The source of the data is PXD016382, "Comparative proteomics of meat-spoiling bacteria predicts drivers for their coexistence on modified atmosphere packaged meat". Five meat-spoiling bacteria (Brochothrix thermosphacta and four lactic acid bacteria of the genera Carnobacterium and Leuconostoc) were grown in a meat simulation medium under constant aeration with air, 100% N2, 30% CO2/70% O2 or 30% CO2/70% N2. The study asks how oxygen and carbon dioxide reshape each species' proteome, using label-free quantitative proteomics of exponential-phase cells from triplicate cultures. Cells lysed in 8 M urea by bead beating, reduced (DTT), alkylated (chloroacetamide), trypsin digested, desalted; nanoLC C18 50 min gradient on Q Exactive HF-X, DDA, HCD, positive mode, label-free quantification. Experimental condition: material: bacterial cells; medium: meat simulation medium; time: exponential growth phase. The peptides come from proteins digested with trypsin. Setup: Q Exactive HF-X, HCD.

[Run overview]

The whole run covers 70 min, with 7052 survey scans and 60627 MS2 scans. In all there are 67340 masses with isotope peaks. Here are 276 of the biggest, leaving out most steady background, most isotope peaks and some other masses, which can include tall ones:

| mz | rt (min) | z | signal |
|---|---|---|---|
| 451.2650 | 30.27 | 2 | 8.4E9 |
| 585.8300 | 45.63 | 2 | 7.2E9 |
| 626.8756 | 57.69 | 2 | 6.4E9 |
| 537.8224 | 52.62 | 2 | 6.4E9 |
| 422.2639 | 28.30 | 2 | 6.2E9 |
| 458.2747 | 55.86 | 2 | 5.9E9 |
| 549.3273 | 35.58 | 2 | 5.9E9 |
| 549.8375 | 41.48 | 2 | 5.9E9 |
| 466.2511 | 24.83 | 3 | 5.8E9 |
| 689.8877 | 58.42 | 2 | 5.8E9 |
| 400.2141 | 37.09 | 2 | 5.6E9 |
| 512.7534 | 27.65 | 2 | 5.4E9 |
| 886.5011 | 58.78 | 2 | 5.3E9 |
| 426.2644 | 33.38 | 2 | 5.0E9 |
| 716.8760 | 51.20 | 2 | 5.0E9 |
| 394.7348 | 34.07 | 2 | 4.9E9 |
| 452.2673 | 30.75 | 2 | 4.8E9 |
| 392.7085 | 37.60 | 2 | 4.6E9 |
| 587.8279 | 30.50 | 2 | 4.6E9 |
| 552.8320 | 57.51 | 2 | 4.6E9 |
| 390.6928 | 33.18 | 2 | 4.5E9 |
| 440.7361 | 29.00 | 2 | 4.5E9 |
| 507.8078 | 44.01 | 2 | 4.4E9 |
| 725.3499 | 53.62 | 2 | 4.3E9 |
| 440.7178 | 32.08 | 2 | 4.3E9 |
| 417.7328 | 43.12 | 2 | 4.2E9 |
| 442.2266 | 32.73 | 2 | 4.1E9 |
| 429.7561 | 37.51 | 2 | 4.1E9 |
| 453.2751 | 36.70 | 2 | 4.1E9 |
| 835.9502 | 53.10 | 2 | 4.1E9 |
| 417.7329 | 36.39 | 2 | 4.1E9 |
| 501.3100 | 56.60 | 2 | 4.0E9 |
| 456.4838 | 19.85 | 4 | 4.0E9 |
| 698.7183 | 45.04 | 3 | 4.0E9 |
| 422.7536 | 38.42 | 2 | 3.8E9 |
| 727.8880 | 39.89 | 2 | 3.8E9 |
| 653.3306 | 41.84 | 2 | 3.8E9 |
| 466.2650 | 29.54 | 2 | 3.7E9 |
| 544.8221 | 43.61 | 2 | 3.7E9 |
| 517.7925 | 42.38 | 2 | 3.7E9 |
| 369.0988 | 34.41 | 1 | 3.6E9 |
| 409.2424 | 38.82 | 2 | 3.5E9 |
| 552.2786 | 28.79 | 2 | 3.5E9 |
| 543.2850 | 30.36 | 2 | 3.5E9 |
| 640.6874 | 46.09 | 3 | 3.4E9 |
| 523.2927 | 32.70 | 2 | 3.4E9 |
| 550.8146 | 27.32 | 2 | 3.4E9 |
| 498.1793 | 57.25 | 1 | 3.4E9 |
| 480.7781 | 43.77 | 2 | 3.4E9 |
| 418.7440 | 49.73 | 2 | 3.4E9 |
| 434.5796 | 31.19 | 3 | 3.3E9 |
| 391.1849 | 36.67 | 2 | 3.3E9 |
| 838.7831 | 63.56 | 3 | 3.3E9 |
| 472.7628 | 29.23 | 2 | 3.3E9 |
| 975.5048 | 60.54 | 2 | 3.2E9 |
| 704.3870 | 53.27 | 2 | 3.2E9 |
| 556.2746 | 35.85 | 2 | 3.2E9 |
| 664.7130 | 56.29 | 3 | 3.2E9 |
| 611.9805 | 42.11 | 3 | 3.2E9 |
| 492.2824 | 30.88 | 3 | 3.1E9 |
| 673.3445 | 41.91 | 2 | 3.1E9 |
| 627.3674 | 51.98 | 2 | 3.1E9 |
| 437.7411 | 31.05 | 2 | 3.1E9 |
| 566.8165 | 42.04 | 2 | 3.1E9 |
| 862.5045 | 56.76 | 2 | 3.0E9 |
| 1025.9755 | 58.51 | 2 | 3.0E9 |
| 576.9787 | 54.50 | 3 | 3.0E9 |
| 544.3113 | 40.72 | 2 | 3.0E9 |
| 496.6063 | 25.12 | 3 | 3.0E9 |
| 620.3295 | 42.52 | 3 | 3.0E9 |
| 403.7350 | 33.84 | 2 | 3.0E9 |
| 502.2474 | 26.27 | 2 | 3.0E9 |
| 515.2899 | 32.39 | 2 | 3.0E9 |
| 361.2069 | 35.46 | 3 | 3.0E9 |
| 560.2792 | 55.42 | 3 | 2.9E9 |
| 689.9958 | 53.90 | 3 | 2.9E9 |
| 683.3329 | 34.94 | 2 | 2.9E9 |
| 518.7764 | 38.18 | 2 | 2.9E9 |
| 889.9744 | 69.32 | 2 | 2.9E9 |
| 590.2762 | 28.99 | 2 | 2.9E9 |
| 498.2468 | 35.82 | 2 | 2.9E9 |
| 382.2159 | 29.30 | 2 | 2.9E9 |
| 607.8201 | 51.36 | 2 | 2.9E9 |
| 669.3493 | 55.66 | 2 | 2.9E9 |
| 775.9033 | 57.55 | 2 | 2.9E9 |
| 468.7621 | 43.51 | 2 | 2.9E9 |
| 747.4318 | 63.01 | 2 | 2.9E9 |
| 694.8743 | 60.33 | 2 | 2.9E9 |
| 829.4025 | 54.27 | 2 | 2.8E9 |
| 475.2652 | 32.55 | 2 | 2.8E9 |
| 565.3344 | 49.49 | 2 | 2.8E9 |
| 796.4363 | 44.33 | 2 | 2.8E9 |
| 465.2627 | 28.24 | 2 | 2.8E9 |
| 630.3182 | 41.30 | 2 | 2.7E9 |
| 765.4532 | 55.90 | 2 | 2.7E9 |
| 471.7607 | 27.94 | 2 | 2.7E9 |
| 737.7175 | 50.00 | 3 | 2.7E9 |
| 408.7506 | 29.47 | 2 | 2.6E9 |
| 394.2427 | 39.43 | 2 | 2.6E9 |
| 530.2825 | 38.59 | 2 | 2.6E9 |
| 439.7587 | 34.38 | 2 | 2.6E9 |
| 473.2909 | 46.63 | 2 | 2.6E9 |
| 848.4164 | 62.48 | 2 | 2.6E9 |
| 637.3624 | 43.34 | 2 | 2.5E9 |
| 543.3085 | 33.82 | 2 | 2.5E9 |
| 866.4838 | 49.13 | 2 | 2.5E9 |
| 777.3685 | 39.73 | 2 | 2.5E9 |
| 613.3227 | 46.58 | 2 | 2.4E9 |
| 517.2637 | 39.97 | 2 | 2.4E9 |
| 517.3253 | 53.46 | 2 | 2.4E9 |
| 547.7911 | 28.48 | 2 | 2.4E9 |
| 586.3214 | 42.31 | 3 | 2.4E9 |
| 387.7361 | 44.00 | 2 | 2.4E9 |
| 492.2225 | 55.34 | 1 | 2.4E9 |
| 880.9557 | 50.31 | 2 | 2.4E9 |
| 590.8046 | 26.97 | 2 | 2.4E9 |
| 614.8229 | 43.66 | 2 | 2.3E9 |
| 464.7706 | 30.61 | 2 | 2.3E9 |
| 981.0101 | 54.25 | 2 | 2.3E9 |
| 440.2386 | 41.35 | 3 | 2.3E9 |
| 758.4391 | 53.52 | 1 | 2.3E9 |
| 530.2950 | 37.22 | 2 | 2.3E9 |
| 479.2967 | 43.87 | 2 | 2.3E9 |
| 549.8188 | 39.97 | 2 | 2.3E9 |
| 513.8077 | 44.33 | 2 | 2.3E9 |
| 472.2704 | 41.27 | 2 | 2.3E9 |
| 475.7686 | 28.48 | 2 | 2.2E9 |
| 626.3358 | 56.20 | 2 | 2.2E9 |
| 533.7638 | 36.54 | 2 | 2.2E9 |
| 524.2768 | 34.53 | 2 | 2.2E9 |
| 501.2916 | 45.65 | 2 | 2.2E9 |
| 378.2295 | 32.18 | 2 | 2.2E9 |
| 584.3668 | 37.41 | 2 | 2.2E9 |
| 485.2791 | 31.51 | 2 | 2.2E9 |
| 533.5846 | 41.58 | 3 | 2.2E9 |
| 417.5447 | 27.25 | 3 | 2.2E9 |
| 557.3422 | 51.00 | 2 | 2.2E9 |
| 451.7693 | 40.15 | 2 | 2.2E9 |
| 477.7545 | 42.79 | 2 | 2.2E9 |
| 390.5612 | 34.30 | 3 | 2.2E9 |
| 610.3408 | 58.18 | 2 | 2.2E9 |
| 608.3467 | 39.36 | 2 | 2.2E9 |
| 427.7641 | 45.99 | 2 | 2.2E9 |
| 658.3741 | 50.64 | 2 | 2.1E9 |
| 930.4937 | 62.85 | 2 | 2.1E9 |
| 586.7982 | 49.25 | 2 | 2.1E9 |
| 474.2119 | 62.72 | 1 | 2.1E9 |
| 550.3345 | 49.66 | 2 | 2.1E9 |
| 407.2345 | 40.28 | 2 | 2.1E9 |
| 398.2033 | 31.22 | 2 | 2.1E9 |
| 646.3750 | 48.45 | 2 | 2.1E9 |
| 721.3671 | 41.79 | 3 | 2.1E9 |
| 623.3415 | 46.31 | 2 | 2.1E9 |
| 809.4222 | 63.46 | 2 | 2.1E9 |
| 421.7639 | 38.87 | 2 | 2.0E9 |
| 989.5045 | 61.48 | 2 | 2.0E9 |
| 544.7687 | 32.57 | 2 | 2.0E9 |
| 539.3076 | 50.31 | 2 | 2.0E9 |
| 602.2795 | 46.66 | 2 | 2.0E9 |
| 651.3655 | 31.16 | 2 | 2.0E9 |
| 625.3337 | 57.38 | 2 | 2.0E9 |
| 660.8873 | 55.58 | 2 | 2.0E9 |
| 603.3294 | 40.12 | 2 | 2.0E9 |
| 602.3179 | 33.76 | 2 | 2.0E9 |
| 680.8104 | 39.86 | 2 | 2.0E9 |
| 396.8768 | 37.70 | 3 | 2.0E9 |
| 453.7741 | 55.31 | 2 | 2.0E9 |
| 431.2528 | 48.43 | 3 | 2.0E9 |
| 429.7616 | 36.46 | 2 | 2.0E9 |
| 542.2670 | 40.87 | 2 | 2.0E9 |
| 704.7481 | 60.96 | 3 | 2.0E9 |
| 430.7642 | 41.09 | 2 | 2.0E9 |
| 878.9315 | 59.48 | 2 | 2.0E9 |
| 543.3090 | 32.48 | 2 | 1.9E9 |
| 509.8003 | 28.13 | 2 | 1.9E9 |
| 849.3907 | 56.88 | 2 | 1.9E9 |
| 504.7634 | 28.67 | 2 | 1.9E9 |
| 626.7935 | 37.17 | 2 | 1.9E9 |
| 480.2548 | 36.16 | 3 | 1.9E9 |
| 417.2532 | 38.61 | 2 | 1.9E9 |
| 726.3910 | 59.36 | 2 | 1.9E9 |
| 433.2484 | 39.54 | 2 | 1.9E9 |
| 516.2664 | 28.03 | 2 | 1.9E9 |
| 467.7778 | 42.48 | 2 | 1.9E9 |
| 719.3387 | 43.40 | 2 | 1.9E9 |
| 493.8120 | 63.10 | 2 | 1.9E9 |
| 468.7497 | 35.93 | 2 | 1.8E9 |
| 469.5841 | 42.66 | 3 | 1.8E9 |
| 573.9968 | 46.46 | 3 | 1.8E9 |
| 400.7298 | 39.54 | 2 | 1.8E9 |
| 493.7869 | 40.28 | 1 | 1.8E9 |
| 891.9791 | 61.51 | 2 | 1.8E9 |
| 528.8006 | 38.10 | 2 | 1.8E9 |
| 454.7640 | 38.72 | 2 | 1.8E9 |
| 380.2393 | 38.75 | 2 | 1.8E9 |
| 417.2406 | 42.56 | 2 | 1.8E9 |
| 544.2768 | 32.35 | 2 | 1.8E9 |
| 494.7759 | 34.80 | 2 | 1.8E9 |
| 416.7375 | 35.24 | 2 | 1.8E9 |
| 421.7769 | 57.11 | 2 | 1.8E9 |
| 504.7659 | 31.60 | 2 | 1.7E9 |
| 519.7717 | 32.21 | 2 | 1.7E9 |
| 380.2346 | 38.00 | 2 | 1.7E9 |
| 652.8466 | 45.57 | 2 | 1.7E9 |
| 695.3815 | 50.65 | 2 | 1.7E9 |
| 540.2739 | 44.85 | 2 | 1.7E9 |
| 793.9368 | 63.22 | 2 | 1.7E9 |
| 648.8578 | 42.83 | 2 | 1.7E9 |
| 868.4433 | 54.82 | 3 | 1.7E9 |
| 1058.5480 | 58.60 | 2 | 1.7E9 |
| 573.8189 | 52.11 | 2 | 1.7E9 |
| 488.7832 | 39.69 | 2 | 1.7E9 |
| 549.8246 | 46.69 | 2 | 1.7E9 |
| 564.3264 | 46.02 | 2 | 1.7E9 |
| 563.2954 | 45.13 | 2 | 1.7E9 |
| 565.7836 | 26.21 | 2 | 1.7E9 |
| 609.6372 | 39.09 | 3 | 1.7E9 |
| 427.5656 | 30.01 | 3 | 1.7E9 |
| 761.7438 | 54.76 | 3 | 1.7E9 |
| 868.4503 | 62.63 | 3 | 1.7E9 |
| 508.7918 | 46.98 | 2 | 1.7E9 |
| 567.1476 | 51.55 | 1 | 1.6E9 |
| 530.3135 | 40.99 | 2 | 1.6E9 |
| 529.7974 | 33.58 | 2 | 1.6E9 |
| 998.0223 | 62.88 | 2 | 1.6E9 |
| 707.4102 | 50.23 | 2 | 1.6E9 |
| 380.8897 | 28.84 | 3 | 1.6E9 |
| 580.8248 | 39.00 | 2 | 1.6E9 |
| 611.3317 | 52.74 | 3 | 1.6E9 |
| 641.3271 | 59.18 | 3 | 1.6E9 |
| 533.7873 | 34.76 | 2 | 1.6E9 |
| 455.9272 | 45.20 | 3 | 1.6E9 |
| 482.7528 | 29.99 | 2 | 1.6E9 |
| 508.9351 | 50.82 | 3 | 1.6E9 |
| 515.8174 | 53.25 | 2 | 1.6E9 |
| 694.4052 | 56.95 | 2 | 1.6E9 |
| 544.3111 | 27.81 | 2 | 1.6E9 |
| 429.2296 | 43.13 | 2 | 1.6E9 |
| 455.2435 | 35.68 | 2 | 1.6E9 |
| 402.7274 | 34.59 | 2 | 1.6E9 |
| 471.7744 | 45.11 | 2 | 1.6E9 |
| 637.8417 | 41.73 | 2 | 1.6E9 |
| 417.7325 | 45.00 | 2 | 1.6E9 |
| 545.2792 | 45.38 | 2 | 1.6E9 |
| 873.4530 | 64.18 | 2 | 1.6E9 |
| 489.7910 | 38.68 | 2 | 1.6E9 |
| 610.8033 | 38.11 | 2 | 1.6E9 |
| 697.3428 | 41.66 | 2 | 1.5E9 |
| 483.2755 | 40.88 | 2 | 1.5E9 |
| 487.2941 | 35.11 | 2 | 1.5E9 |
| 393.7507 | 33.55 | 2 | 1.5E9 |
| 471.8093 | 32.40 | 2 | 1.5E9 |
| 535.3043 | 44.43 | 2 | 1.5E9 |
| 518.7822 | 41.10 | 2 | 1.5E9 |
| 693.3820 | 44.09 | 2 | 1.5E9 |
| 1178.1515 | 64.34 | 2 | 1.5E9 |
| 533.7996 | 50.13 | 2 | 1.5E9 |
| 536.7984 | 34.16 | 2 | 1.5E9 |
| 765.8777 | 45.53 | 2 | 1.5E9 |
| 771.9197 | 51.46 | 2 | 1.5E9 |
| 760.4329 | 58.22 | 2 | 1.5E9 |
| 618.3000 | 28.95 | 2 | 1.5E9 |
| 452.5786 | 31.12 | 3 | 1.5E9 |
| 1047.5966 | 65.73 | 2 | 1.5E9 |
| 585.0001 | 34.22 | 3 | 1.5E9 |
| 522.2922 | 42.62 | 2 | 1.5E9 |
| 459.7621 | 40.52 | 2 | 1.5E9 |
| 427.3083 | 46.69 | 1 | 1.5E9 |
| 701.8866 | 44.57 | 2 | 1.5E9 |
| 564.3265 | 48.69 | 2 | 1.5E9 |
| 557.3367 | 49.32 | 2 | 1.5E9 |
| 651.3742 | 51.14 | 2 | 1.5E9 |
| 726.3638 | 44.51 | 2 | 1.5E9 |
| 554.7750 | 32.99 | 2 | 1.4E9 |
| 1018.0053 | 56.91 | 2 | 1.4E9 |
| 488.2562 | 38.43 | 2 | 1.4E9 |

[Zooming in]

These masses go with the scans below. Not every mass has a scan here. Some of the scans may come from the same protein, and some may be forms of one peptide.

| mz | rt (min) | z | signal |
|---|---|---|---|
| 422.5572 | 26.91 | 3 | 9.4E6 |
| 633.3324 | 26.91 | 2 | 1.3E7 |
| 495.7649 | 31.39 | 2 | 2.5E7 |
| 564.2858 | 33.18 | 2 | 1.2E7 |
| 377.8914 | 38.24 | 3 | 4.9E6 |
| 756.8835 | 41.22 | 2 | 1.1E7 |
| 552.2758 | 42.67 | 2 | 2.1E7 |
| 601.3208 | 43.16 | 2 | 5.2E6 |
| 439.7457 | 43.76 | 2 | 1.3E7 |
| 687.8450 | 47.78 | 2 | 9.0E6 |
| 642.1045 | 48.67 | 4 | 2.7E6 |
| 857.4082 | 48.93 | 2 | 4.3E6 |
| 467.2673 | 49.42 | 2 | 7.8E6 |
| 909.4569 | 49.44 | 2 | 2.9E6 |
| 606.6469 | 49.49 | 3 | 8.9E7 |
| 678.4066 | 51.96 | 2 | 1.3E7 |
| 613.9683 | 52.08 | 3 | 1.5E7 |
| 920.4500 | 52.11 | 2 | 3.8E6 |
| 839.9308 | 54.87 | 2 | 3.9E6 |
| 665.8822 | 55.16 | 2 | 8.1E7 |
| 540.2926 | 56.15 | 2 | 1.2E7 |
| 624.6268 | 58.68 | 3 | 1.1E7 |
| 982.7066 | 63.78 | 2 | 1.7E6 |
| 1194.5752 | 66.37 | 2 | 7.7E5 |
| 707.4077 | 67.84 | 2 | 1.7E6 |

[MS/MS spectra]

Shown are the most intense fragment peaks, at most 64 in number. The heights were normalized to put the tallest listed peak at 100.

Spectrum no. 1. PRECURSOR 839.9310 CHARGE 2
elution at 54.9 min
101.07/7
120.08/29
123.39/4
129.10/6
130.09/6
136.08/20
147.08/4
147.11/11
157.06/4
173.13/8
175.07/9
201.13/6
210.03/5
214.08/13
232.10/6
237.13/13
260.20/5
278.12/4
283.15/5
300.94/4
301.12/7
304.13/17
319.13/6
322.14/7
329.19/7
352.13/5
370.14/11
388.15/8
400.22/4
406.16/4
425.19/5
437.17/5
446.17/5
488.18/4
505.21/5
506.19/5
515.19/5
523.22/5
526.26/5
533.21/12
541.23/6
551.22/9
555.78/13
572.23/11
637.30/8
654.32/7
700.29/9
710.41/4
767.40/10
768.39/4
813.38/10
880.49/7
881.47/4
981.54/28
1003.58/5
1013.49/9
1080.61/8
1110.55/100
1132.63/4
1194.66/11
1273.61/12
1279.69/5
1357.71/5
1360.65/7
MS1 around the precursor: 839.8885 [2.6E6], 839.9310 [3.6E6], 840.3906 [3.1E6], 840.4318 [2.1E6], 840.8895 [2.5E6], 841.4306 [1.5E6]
Identified fragments:
Imm-F 120.08
y8 981.54
Imm-Y 136.08
b3-H2O 304.13
y1 147.11
y10 1194.66
y6 767.40
b2 175.07
y9 1080.61
y5 654.32
y7 880.49
b3 322.14
Imm-Q 101.07
y1-NH3 130.09
y1-H2O 129.10
y11 1357.71
y4 526.26
int(FYN) 425.19
a2 147.08
b2-H2O 157.06
Peptide candidates:
- SSFYNVTLIQDYTK | 99%
From: Ribosomal L7Ae/L30e/S12e/Gadd45 family protein (KII88_00885, A0AB35FX25)

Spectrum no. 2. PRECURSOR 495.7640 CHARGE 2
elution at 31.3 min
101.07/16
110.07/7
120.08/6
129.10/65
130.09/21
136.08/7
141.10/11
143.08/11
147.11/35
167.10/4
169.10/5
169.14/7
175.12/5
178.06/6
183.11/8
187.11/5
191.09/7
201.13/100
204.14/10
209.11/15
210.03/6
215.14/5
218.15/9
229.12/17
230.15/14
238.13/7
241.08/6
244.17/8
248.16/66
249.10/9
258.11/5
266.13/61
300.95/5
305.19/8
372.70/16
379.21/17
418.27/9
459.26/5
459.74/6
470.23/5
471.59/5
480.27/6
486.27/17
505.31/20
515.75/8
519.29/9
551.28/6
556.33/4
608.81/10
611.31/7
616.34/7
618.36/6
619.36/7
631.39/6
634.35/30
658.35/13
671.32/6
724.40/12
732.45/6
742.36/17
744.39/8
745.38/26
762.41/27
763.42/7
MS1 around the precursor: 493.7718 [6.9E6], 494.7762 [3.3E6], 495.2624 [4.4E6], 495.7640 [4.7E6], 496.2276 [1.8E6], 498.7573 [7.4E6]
Identified fragments:
a2 201.13
y2 248.16
y1-H2O 129.10
y1 147.11
y6 634.35
y7 762.41
y7-NH3 745.38
y1-NH3 130.09
y5 505.31
b2 229.12
Imm-Q 101.07
y7-H2O 2+ 372.70
y2-H2O 230.15
y4 418.27
y7-H2O 744.39
y6-H2O 616.34
int(QE) 258.11
int(IT) 215.14
Peptide candidates:
- DLQESGITK | 99%
From: Phosphatidylglycerophosphatase A (KII88_03665, A0AB35FY82)

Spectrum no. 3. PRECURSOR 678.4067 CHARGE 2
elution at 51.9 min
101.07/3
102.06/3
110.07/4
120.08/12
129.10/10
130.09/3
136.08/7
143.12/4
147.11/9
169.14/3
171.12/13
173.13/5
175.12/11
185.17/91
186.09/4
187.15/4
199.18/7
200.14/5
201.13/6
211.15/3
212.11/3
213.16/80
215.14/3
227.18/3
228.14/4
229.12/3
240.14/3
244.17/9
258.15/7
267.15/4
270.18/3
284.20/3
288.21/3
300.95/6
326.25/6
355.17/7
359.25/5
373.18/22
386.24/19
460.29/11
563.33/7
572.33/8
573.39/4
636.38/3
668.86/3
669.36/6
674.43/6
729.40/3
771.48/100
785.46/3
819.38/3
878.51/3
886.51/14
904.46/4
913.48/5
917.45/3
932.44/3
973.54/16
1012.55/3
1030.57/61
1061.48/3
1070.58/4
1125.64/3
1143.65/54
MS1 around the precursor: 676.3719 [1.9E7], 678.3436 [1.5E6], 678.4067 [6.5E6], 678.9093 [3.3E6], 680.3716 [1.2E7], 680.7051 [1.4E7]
Identified fragments:
y7 771.48
a2 185.17
b2 213.16
y10 1030.57
y11 1143.65
int(LGSD) 373.18
y7 2+ 386.24
y9 973.54
y8 886.51
int(LG) 171.12
y1 175.12
y4 460.29
y11 2+ 572.33
y11-H2O 2+ 563.33
int(LGS) 258.15
y6 674.43
b3 326.25
y3 359.25
int(LG-CO) 143.12
int(TL-CO) 187.15
int(LGS-H2O) 240.14
y11-H2O 1125.64
y10-H2O 1012.55
y2 288.21
int(VLG) 270.18
int(TL) 215.14
b9-H2O 878.51
Peptide candidates:
- LVLGSDPTLTAIR | 99%
From: Ribosomal L7Ae/L30e/S12e/Gadd45 family protein (KII88_00885, A0AB35FX25)

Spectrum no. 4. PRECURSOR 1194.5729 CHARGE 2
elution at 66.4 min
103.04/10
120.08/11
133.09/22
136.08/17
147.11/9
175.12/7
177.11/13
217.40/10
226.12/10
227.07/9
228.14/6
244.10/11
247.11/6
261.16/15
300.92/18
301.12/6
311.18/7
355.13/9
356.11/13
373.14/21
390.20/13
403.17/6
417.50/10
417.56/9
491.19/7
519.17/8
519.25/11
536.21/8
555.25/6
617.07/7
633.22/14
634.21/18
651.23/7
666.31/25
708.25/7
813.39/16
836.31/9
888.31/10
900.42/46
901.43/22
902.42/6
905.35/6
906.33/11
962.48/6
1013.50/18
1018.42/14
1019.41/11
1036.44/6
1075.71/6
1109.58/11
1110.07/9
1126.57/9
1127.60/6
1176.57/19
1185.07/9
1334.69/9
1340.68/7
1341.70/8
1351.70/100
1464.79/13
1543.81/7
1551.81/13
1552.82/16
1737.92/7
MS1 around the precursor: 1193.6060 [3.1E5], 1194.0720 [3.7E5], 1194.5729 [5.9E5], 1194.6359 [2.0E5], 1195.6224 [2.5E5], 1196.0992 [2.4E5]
Identified fragments:
y11 1351.70
y7 900.42
y5 666.31
b3 373.14
b5-NH3 634.21
y8 1013.50
Imm-Y 136.08
y6 813.39
y13 isotope 1552.82
y2 261.16
b9-H2O 1018.42
b5-H2O 633.22
y3 390.20
b3-NH3 356.11
y13 1551.81
y12 1464.79
b8-NH3 906.33
Imm-F 120.08
b9-NH3 1019.41
y4 519.25
b2 244.10
y9-NH3 1109.58
int(PQ) 226.12
b2-NH3 227.07
p-H2O 2+ 1185.07
b3-H2O 355.13
b7 836.31
y1 147.11
y9 1126.57
y11-NH3 1334.69
b4-NH3 519.17
b4 536.21
b6 708.25
b5 651.23
int(DGQ) 301.12
b9 1036.44
b8-H2O 905.35
Peptide candidates:
- QDEYDGQSLPQLLSFFEENK isolated at M+1 | 99%
From: Accessory Sec system protein Asp2 (asp2, A0AB35FYP7)

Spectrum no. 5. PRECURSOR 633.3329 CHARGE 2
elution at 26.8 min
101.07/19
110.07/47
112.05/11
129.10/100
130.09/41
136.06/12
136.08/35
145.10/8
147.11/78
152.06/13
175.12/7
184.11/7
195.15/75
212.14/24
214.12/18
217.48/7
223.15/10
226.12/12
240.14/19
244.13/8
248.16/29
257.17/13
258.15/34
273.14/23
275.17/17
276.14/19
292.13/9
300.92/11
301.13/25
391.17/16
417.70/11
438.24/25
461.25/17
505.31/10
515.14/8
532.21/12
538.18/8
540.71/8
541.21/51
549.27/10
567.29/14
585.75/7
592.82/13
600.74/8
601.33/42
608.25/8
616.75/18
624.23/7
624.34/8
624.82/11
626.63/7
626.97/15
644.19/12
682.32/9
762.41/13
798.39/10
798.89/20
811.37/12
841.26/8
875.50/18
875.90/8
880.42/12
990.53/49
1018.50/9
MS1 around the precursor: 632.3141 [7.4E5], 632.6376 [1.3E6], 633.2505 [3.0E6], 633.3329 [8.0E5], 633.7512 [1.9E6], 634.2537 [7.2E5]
Relative to scan 2, the neutral mass is about 275.14 Da heavier. Shared peaks include that scan's y1, y2, y5 and y7.
Identified fragments:
y1-H2O 129.10
y1 147.11
y9 990.53
p-CH4SO 2+ 601.33
y1-NH3 130.09
int(SGI) 258.15
y2 248.16
b2-CH4SO 212.14
int(SGI-H2O) 240.14
b2 276.14
Imm-Q 101.07
y8 875.50
b3 391.17
y7 762.41
p-NH3 2+ 624.82
y5 505.31
b9 1018.50
p-H2O 2+ 624.34
Peptide candidates:
- M(+15.99)KDLQESGITK | 99%
From: Phosphatidylglycerophosphatase A (KII88_03665, A0AB35FY82)

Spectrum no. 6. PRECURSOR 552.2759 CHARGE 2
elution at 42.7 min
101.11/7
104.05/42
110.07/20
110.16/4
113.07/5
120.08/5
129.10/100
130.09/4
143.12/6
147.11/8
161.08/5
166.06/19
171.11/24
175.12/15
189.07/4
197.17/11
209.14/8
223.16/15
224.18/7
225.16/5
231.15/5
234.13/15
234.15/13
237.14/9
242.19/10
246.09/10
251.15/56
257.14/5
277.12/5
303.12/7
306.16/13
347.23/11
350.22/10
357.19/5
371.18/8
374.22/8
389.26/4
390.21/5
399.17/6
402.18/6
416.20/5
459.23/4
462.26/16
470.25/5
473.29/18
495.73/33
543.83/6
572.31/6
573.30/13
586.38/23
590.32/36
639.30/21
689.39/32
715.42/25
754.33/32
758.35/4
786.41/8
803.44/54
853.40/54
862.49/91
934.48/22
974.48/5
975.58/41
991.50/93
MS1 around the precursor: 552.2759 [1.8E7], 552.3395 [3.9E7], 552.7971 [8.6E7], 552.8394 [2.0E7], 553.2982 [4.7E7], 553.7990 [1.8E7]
Identified fragments:
b2 251.15
y7 853.40
Imm-M 104.05
y8 2+ 495.73
y6 754.33
y5 639.30
Imm-H 110.07
a2 223.16
y1 175.12
y2 306.16
b3 350.22
Imm-F 120.08
Peptide candidates:
- LHVDGFEMR | 99%
From: Accessory Sec system protein Asp2 (asp2, A0AB35FYP7)
Probable co-eluting peptide: IGMNVQDLSK, charge 2, m/z 552.80; its peaks: y1 147.11, b2 171.11, y2 234.15, y3 347.23, b4 416.20, y4 462.26, y5 590.32, y6 689.39, y7 803.44, y8 934.48, y9 991.50

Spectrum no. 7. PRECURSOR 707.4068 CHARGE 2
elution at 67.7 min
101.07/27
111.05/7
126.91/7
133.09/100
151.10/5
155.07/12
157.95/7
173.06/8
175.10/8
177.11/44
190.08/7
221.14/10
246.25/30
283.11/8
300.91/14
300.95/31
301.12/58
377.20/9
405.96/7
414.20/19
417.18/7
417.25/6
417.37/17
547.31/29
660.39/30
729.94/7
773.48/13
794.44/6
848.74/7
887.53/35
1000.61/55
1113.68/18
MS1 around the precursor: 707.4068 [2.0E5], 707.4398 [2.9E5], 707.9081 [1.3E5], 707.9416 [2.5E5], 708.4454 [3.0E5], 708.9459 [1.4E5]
Identified fragments:
b3 301.12
y9 1000.61
y8 887.53
y6 660.39
y5 547.31
Imm-Q 101.07
b4 414.20
y7 773.48
y3 377.20
b2 173.06
b3-H2O 283.11
Peptide candidates:
- DGQILNLLGLAMR | 99%
From: Ribosomal L7Ae/L30e/S12e/Gadd45 family protein (KII88_00885, A0AB35FX25)

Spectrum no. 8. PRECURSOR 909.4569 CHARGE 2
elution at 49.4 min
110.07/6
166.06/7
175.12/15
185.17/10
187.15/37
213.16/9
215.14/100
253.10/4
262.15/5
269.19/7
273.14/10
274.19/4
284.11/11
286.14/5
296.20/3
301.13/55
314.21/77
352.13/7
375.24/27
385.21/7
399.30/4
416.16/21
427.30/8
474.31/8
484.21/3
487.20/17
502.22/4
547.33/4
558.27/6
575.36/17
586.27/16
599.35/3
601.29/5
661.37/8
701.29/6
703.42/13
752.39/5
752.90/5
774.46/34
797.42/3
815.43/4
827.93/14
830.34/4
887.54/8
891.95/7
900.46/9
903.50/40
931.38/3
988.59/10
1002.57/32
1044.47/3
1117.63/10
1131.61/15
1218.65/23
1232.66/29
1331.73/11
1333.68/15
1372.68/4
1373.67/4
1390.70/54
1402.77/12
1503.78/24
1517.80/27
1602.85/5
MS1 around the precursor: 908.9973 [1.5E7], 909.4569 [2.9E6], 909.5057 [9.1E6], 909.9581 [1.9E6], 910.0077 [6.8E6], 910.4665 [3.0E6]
Identified fragments:
b2 301.13
y7 774.46
y11 1232.66
y3 375.24
y14 1517.80
b3 416.16
b4 487.20
b5 586.27
y1 175.12
y15 2+ 827.93
y13 1402.77
y12 1331.73
y10 1117.63
a2 273.14
y9 988.59
p-H2O 2+ 900.46
y6 661.37
y8 887.54
b6 701.29
Imm-H 110.07
a5 558.27
int(DAV) 286.14
y2 262.15
b7 830.34
y5 547.33
b9 1044.47
b8 931.38
Peptide candidates:
- YHDAVDETLLNTAISR | 90%
From: Phosphatidylglycerophosphatase A (KII88_03665, A0AB35FY82)

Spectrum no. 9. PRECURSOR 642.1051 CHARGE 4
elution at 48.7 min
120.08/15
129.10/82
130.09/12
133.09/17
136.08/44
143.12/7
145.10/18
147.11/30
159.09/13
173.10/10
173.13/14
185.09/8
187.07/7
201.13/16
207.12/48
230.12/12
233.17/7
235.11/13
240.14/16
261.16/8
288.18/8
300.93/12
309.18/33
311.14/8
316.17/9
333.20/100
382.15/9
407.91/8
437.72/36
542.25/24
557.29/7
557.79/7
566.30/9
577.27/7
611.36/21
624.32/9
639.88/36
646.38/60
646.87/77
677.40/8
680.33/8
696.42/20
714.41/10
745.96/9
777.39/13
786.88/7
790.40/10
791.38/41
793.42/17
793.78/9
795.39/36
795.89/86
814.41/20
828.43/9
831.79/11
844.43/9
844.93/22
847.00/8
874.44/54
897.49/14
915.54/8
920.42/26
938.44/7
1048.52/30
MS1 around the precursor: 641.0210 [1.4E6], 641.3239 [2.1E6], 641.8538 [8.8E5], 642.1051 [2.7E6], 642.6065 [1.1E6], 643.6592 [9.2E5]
Identified fragments: no assignments
Peptide candidates: unassigned

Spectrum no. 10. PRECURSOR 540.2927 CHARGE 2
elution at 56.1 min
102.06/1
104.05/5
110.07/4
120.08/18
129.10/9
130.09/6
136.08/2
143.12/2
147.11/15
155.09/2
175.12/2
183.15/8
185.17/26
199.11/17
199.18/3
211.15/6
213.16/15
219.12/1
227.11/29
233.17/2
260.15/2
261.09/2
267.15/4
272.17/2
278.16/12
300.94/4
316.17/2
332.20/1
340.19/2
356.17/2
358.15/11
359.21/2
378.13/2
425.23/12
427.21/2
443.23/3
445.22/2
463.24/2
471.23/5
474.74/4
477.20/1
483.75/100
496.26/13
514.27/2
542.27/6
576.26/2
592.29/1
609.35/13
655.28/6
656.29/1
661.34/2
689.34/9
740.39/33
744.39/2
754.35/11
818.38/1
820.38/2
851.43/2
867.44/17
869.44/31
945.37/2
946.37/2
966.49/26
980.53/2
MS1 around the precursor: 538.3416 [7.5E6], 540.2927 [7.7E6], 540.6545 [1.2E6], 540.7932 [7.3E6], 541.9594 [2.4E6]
Identified fragments:
y8 2+ 483.75
y6 740.39
y7 869.44
int(PE) 227.11
y8 966.49
Imm-F 120.08
int(PE-CO) 199.11
y1 147.11
y4 496.26
y5 609.35
y2 278.16
y3 425.23
int(PEM) 358.15
y1-H2O 129.10
int(PEMIAF) 689.34
a2 183.15
b2 211.15
y1-NH3 130.09
int(PEMIA) 542.27
Imm-M 104.05
b4 471.23
y8-H2O 2+ 474.74
b3 340.19
int(MIA) 316.17
y7-H2O 851.43
int(EMIA) 445.22
int(MIAF) 463.24
y2-H2O 260.15
int(EM) 261.09
Imm-E 102.06
int(IAF) 332.20
int(AF) 219.12
Peptide candidates:
- IPEMIAFMK | 99%
From: Accessory Sec system protein Asp2 (asp2, A0AB35FYP7)

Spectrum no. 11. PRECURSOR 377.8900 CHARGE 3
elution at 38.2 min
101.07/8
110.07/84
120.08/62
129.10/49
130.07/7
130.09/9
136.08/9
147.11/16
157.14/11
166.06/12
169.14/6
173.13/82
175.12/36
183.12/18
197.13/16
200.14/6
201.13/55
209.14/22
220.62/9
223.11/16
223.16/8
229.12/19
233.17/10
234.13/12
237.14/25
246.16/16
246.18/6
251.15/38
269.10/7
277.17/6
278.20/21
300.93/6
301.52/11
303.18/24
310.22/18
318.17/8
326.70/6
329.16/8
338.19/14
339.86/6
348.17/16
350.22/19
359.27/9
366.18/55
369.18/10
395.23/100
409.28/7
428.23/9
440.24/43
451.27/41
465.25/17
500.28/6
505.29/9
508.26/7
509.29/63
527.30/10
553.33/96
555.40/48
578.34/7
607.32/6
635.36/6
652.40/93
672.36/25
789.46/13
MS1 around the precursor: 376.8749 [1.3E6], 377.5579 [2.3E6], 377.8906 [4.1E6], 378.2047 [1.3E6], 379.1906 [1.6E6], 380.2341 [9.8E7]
Identified fragments:
y6 2+ 395.23
y4 553.33
y5 652.40
Imm-H 110.07
y8 2+ 509.29
a2 201.13
int(DLH) 366.18
y3 440.24
int(LH) 251.15
y1 175.12
int(HV) 237.14
y2 303.18
int(HV-CO) 209.14
int(LHV) 350.22
b2 229.12
int(DLHV) 465.25
y6 789.46
y7 3+ 301.52
y3 2+ 220.62
int(LH-CO) 223.16
Imm-Q 101.07
b5 578.34
y8-H2O 2+ 500.28
y5-NH3 635.36
y8 3+ 339.86
y5 2+ 326.70
y4 2+ 277.17
Peptide candidates:
- LDLHVLHQR isolated at M+1 | 99%
From: Accessory Sec system protein Asp2 (asp2, A0AB35FYP7)

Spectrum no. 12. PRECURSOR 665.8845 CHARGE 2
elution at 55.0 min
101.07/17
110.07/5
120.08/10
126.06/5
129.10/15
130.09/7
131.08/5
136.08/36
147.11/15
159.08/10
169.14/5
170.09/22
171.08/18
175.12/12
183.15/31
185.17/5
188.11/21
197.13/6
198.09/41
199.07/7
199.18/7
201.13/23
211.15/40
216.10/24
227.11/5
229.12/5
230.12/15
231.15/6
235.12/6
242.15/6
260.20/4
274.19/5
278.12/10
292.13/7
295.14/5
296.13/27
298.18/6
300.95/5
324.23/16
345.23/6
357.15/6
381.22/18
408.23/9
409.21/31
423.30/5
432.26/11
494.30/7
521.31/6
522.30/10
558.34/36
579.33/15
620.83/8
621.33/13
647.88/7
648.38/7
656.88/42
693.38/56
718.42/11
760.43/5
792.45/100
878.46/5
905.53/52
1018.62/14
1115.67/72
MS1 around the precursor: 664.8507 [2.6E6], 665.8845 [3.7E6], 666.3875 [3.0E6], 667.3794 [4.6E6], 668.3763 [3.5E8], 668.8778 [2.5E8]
Identified fragments:
y7 792.45
y10 1115.67
y6 693.38
y8 905.53
p-H2O 2+ 656.88
b2-H2O 198.09
int(PL) 211.15
y10 2+ 558.34
b4-NH3 409.21
int(PL-CO) 183.15
b3-NH3 296.13
b2 216.10
a2 188.11
a1 101.07
int(PLI) 324.23
y5 579.33
y9 1018.62
y1 175.12
y4 432.26
b5-NH3 522.30
Imm-F 120.08
b4-H2O 408.23
int(FSG) 292.13
b2-NH3 199.07
int(SPL) 298.18
b5-H2O 521.31
y3 345.23
int(PLIV) 423.30
b3-H2O 295.14
Peptide candidates:
- QSPLIVNFSGIR | 99%
From: Accessory Sec system protein Asp2 (asp2, A0AB35FYP7)

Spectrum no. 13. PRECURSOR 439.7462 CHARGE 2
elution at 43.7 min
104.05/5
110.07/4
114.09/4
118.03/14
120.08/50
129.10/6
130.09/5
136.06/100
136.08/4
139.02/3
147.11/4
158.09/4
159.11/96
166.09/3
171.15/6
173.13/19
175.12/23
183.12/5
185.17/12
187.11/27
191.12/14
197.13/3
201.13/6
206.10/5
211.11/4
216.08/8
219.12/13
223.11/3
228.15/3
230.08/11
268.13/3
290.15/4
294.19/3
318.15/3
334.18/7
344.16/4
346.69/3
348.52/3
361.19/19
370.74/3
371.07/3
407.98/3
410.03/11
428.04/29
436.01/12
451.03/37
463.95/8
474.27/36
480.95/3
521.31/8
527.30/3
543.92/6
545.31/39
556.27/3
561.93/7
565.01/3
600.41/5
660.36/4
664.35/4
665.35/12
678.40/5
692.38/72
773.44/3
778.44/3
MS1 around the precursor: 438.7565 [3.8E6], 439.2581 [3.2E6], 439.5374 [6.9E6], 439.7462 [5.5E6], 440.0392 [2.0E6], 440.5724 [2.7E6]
Identified fragments:
a2 159.11
y6 692.38
Imm-F 120.08
y5 545.31
y4 474.27
b2 187.11
y1 175.12
y3 361.19
int(FA-CO) 191.12
int(FA) 219.12
b3 334.18
y3-NH3 344.16
y1-NH3 158.09
y2 290.15
y5-H2O 527.30
y7-H2O 773.44
y6 2+ 346.69
Peptide candidates:
- SVFAIADR | 99%
From: Ribosomal L7Ae/L30e/S12e/Gadd45 family protein (KII88_00885, A0AB35FX25)

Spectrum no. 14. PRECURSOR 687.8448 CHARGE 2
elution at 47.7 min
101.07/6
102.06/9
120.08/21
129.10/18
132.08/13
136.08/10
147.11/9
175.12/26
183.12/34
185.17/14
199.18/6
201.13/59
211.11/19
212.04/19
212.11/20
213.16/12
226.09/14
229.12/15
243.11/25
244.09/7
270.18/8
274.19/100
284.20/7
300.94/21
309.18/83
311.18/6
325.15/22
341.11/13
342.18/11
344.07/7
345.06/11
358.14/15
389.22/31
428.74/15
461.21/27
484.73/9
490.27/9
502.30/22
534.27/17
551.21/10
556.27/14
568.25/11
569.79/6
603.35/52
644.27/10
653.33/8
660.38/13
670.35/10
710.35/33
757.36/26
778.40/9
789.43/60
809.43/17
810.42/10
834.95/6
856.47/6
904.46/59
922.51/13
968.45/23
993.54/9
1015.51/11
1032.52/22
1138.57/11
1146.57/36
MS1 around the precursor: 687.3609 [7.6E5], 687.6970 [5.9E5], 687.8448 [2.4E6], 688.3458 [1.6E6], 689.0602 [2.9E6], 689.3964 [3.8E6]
Identified fragments:
y2 274.19
y6 789.43
y7 904.46
a2 201.13
y5 603.35
y9 1146.57
y3 389.22
y1 175.12
int(NQ) 243.11
b3-H2O 325.15
y8 1032.52
y4 502.30
b2-H2O 211.11
b2 229.12
int(NQD) 358.14
b5-H2O 568.25
int(VNQ) 342.18
a1 102.06
int(QD) 244.09
Imm-Q 101.07
Peptide candidates:
- EVNQDWTLDVR | 99%
From: Accessory Sec system protein Asp2 (asp2, A0AB35FYP7)

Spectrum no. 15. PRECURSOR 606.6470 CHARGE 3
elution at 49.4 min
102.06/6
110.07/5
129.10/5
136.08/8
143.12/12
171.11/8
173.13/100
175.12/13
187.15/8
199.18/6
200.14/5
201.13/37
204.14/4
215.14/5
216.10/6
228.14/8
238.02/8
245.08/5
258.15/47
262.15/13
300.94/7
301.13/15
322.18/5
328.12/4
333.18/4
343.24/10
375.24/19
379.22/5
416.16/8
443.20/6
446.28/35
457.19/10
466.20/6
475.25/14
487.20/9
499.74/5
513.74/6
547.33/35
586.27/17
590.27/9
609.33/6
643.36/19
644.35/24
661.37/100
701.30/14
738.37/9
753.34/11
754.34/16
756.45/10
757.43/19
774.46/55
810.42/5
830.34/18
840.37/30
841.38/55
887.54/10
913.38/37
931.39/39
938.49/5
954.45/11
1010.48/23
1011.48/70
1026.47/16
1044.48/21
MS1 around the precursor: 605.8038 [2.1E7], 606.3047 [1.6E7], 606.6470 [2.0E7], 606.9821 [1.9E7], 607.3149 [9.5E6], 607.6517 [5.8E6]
The same neutral mass as scan 8, in a different charge state and at about the same time. Shared peaks include that scan's b9, y1, y2, y3, y5, y6, y7 and y8.
Identified fragments:
y6 661.37
y7 774.46
b8 931.39
b8-H2O 913.38
y5 547.33
y4 446.28
y6-NH3 644.35
b9 1044.48
y3 375.24
y7-NH3 757.43
y6-H2O 643.36
b7 830.34
b5 586.27
b9-H2O 1026.47
b2 301.13
b6 701.30
y1 175.12
y2 262.15
int(AV-CO) 143.12
b8-H2O 2+ 457.19
y8 887.54
y7-H2O 756.45
b4 487.20
int(AV) 171.11
int(LN) 228.14
int(TL-CO) 187.15
Imm-Y 136.08
b3 416.16
int(NT) 216.10
b9-H2O 2+ 513.74
b8 2+ 466.20
Imm-E 102.06
y6-H2O 2+ 322.18
Imm-H 110.07
y7-NH3 2+ 379.22
int(DE) 245.08
int(LN-CO) 200.14
int(TL) 215.14
Peptide candidates:
- YHDAVDETLLNTAISR | 99%
From: Phosphatidylglycerophosphatase A (KII88_03665, A0AB35FY82)
Probable co-eluting peptide: SLGLSYDWNR, charge 2, m/z 605.80; its peaks: b2 201.13, b3 258.15, y3 475.25, y4 590.27, y5 753.34, y6 840.37, y8 1010.48

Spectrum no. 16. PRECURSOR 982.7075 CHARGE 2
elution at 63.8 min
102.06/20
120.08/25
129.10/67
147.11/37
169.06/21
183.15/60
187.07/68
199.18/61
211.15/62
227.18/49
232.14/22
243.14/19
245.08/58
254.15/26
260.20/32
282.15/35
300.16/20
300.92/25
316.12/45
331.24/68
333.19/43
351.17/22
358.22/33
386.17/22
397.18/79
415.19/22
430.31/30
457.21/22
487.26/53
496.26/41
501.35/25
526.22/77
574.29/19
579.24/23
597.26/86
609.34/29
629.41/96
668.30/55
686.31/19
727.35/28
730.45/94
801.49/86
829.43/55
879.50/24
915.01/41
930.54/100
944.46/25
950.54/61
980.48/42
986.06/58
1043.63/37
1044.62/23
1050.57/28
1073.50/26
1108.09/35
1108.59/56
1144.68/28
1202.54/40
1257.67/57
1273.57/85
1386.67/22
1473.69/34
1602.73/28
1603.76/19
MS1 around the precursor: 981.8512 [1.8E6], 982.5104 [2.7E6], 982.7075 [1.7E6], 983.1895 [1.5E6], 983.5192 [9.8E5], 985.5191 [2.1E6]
Identified fragments: no assignments
Peptide candidates: unassigned

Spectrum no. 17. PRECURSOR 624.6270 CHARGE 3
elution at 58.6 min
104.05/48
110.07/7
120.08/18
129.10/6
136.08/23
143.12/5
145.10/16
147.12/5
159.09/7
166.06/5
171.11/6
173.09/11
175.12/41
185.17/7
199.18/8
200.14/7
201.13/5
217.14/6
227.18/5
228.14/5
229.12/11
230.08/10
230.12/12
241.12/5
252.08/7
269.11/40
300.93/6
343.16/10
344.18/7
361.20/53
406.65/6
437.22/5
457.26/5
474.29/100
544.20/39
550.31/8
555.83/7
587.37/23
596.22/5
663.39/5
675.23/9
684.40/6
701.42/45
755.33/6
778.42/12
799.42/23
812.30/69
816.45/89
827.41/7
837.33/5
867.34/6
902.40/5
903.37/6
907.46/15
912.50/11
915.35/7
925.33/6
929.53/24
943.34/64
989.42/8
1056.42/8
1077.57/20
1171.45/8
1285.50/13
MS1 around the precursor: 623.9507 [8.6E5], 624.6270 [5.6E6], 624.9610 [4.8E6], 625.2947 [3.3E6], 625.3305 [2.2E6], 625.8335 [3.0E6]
Identified fragments:
y3 474.29
y6 816.45
b7 812.30
b8 943.34
y2 361.20
Imm-M 104.05
y5 701.42
y1 175.12
b2 269.11
int(PDDTD) 544.20
y7 929.53
y6-NH3 799.42
y4 587.37
b11 1285.50
int(LD) 229.12
y7-NH3 912.50
int(DN) 230.08
int(LDN) 343.16
b10 1171.45
int(IL-CO) 199.18
b9 1056.42
Imm-W 159.09
y2-NH3 344.18
a8 915.35
int(NI-CO) 200.14
Imm-H 110.07
b8-H2O 925.33
y5-NH3 684.40
b7 2+ 406.65
int(LD-CO) 201.13
int(NI) 228.14
int(IL) 227.18
a2 241.12
y3-NH3 457.26
b5 596.22
Peptide candidates:
- MHPDDTDMLDNILWR | 99%
From: Accessory Sec system protein Asp2 (asp2, A0AB35FYP7)

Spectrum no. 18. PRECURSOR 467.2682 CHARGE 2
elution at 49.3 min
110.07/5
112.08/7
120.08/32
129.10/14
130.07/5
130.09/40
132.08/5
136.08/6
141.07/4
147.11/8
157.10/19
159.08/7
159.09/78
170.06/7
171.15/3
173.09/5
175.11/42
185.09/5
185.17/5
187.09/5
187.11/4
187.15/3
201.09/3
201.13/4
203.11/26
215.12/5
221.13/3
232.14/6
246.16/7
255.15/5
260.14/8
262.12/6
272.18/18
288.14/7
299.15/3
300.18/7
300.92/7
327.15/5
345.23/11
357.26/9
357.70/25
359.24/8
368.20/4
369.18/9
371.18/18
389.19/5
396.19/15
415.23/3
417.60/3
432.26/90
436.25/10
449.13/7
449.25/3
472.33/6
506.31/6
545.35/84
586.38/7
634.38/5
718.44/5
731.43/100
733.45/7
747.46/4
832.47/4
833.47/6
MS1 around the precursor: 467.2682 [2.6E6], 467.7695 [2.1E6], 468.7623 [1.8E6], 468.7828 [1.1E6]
Identified fragments:
y6 731.43
y4 432.26
y5 545.35
Imm-W 159.09
a2 175.11
b2 203.11
y6-NH3 2+ 357.70
int(WL-CO) 272.18
b3-H2O 371.18
y3 345.23
int(TW-CO) 260.14
int(TW) 288.14
int(WL) 300.18
y2 232.14
y2-NH3 215.12
b2-H2O 185.09
b3 389.19
y7 832.47
int(LS) 201.13
y4-NH3 415.23
Peptide candidates:
- TTWLSIGR | 90%

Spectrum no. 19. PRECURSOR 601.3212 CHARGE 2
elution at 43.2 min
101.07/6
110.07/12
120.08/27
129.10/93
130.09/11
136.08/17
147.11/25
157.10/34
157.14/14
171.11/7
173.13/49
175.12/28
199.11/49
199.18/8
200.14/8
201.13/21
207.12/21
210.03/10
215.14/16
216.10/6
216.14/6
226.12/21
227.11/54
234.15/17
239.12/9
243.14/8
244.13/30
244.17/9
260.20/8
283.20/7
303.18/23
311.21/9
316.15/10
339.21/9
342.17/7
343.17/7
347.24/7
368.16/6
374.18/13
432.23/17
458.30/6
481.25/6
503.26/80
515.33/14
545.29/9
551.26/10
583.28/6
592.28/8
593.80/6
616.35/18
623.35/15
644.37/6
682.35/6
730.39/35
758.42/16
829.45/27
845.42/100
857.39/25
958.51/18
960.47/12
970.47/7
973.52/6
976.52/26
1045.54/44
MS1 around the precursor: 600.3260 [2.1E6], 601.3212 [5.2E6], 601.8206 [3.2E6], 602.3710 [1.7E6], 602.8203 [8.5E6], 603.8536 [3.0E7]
Identified fragments:
y8 845.42
a2 129.10
y5 503.26
int(SI-CO) 173.13
y10 1045.54
b2 157.10
b3 244.13
y1 175.12
y3 303.18
int(SI) 201.13
b3-H2O 226.12
y6 616.35
y9 958.51
y4 432.23
b4-H2O 339.21
int(IND) 343.17
b7-NH3 682.35
a3 216.14
Peptide candidates:
- GVSINDIAEGAR | 95%
- GVSIDNIAEGAR | 5%
These differ by one swap of neighbours.
From: Phosphatidylglycerophosphatase A (KII88_03665, A0AB35FY82)

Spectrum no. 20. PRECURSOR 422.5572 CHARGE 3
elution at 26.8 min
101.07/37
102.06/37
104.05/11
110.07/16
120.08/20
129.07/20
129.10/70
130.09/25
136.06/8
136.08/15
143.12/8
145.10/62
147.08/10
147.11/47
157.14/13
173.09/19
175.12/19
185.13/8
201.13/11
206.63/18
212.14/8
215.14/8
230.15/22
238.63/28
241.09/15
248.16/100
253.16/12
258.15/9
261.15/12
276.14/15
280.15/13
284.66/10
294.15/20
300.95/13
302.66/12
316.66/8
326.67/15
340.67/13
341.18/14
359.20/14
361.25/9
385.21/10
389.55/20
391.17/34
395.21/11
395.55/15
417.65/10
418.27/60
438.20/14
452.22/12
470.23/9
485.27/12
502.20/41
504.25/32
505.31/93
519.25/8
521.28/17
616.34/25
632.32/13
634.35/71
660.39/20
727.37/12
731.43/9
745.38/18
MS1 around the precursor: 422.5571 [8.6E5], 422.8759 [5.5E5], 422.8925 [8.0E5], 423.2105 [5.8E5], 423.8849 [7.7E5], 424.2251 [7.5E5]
Same neutral mass as scan 5, in a different charge state and at about the same time. Recurring here: that scan's b2, b3, y1, y2 and y5.
Identified fragments:
y2 248.16
y5 505.31
y6 634.35
y1-H2O 129.10
y4 418.27
y1 147.11
Imm-Q 101.07
Imm-E 102.06
b3 391.17
b4 504.25
y1-NH3 130.09
y6-H2O 616.34
y2-H2O 230.15
y7-NH3 745.38
b2 276.14
int(SGIT) 359.20
b5 632.32
y5 2+ 253.16
y4-NH3 2+ 201.13
Imm-M 104.05
y3 361.25
int(SGI) 258.15
b2-CH4SO 212.14
int(IT) 215.14
b5 2+ 316.66
Peptide candidates:
- M(+15.99)KDLQESGITK | 99%
From: Phosphatidylglycerophosphatase A (KII88_03665, A0AB35FY82)

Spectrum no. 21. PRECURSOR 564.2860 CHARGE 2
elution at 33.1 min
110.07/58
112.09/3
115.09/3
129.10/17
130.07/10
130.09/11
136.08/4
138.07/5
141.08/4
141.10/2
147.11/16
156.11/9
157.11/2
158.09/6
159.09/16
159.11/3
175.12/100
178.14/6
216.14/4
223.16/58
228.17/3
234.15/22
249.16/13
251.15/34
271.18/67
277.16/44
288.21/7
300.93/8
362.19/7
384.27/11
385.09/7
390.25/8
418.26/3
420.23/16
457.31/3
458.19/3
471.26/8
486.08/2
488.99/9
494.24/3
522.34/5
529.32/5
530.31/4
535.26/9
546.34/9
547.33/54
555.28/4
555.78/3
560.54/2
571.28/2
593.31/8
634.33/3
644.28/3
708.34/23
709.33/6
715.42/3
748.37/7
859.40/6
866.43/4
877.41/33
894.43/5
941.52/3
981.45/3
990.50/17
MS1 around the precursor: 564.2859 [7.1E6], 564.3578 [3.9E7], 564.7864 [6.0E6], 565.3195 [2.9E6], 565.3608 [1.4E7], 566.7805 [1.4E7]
Identified fragments:
a2 223.16
Imm-H 110.07
b2 251.15
y7 877.41
b6 708.34
y2 234.15
y8 990.50
y1-H2O 129.10
y1 147.11
Imm-W 159.09
y3 420.23
y1-NH3 130.09
y4 535.26
b5 593.31
b3-H2O 362.19
y6 748.37
y7-H2O 859.40
b7 894.43
y2-H2O 216.14
p-H2O 2+ 555.28
a7 866.43
int(ENVD) 458.19
b4 494.24
p-NH3 2+ 555.78
y5 634.33
b8 981.45
Peptide candidates:
- HIENVDWSK | 99%
From: Accessory Sec system protein Asp2 (asp2, A0AB35FYP7)

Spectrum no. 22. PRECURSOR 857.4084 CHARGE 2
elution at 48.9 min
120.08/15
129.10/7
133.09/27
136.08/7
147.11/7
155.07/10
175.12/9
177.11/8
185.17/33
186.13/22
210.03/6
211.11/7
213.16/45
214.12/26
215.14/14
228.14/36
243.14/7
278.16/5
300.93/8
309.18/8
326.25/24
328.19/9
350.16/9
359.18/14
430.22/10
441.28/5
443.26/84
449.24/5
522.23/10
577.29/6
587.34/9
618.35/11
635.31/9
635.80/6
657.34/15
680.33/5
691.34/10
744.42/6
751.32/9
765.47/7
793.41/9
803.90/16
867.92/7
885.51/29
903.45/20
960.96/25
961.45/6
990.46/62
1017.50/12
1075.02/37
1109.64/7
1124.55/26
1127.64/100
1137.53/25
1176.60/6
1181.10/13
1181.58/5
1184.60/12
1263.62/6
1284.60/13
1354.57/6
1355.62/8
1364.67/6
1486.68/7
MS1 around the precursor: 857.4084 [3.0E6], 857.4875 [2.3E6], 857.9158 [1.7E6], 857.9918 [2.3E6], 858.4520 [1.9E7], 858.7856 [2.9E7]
Identified fragments:
y10 990.46
b2 228.14
y11 1137.53
Imm-F 120.08
b3 359.18
y12 1284.60
y7 691.34
b4 430.22
int(MAF) 350.16
y13 1355.62
y14 1486.68
y1 147.11
b2-NH3 211.11
y1-H2O 129.10
b5 577.29
y4 449.24
Peptide candidates:
- VQMAFFPSDGGQSQSK | 99%
From: Ribosomal L7Ae/L30e/S12e/Gadd45 family protein (KII88_00885, A0AB35FX25)

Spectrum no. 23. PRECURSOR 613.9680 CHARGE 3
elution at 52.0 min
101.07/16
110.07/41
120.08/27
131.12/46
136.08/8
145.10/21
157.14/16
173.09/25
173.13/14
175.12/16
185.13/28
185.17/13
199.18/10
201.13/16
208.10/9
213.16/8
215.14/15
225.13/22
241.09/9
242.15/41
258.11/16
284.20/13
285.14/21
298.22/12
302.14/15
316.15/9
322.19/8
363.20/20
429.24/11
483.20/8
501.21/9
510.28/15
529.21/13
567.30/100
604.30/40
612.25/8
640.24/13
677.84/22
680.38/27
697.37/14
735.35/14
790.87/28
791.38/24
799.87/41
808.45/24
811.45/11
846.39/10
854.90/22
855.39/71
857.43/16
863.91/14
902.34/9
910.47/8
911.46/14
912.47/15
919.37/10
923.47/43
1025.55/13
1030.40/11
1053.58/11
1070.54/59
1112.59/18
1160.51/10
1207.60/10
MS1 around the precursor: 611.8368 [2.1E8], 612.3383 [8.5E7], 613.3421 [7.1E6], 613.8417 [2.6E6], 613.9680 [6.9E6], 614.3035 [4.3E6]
Identified fragments:
y5 567.30
y14-NH3 2+ 855.39
y9 1070.54
y8 923.47
Imm-H 110.07
y13 2+ 799.87
b2 242.15
y10 2+ 604.30
y13-H2O 2+ 790.87
Imm-F 120.08
y6 680.38
y7 808.45
y11 2+ 677.84
b2-NH3 225.13
y14-H2O 2+ 854.90
int(FH) 285.14
y3 363.20
y1 175.12
Imm-Q 101.07
int(QE) 258.11
y4 510.28
y12 2+ 735.35
y14 2+ 863.91
int(EDFH) 529.21
y10 1207.60
b9 1160.51
Peptide candidates:
- IQEDFHFDQIGFSTR | 99%
From: Accessory Sec system protein Asp2 (asp2, A0AB35FYP7)

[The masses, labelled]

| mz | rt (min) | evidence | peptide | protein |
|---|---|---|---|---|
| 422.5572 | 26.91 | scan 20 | M(+15.99)KDLQESGITK | Phosphatidylglycerophosphatase A (A0AB35FY82) |
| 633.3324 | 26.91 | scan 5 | M(+15.99)KDLQESGITK | Phosphatidylglycerophosphatase A (A0AB35FY82) |
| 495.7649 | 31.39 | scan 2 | DLQESGITK | Phosphatidylglycerophosphatase A (A0AB35FY82) |
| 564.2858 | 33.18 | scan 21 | HIENVDWSK | asp2 |
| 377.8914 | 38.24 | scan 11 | LDLHVLHQR isolated at M+1 | asp2 |
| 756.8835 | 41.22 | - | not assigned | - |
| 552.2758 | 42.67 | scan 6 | LHVDGFEMR | asp2 |
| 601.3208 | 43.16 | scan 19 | GVSINDIAEGAR | Phosphatidylglycerophosphatase A (A0AB35FY82) |
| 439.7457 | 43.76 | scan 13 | SVFAIADR | Ribosomal L7Ae/L30e/S12e/Gadd45 family protein (A0AB35FX25) |
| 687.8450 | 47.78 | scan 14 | EVNQDWTLDVR | asp2 |
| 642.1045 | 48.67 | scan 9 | not assigned | - |
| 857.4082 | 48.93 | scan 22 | VQMAFFPSDGGQSQSK | Ribosomal L7Ae/L30e/S12e/Gadd45 family protein (A0AB35FX25) |
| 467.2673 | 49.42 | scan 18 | TTWLSIGR | - |
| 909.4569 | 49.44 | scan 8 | YHDAVDETLLNTAISR | Phosphatidylglycerophosphatase A (A0AB35FY82) |
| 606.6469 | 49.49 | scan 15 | YHDAVDETLLNTAISR | Phosphatidylglycerophosphatase A (A0AB35FY82) |
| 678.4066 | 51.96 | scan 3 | LVLGSDPTLTAIR | Ribosomal L7Ae/L30e/S12e/Gadd45 family protein (A0AB35FX25) |
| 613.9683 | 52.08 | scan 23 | IQEDFHFDQIGFSTR | asp2 |
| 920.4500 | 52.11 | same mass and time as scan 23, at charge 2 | IQEDFHFDQIGFSTR | asp2 |
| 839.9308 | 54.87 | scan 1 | SSFYNVTLIQDYTK | Ribosomal L7Ae/L30e/S12e/Gadd45 family protein (A0AB35FX25) |
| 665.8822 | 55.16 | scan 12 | QSPLIVNFSGIR | asp2 |
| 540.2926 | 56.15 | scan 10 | IPEMIAFMK | asp2 |
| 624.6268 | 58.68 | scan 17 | MHPDDTDMLDNILWR | asp2 |
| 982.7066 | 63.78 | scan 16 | not assigned | - |
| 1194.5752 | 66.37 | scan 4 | QDEYDGQSLPQLLSFFEENK isolated at M+1 | asp2 |
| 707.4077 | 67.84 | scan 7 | DGQILNLLGLAMR | Ribosomal L7Ae/L30e/S12e/Gadd45 family protein (A0AB35FX25) |

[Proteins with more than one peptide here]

- Scans 1, 3, 7, 13 and 22: 5 peptides of Ribosomal L7Ae/L30e/S12e/Gadd45 family protein (KII88_00885, A0AB35FX25). These scans cover residues 5-17, 21-33, 37-52, 58-71 and 83-90 of its 106 residues.
- Scans 2, 5, 8, 15, 19 and 20: 4 peptides of Phosphatidylglycerophosphatase A (KII88_03665, A0AB35FY82). These scans cover residues 1-11, 16-27 and 34-49 of its 161 residues.
- Scans 4, 6, 10, 11, 12, 14, 17, 21 and 23: 9 peptides of Accessory Sec system protein Asp2 (asp2, A0AB35FYP7). These scans cover residues 110-124, 241-249, 283-303, 400-410, 417-440, 450-469 and 485-493 of its 508 residues.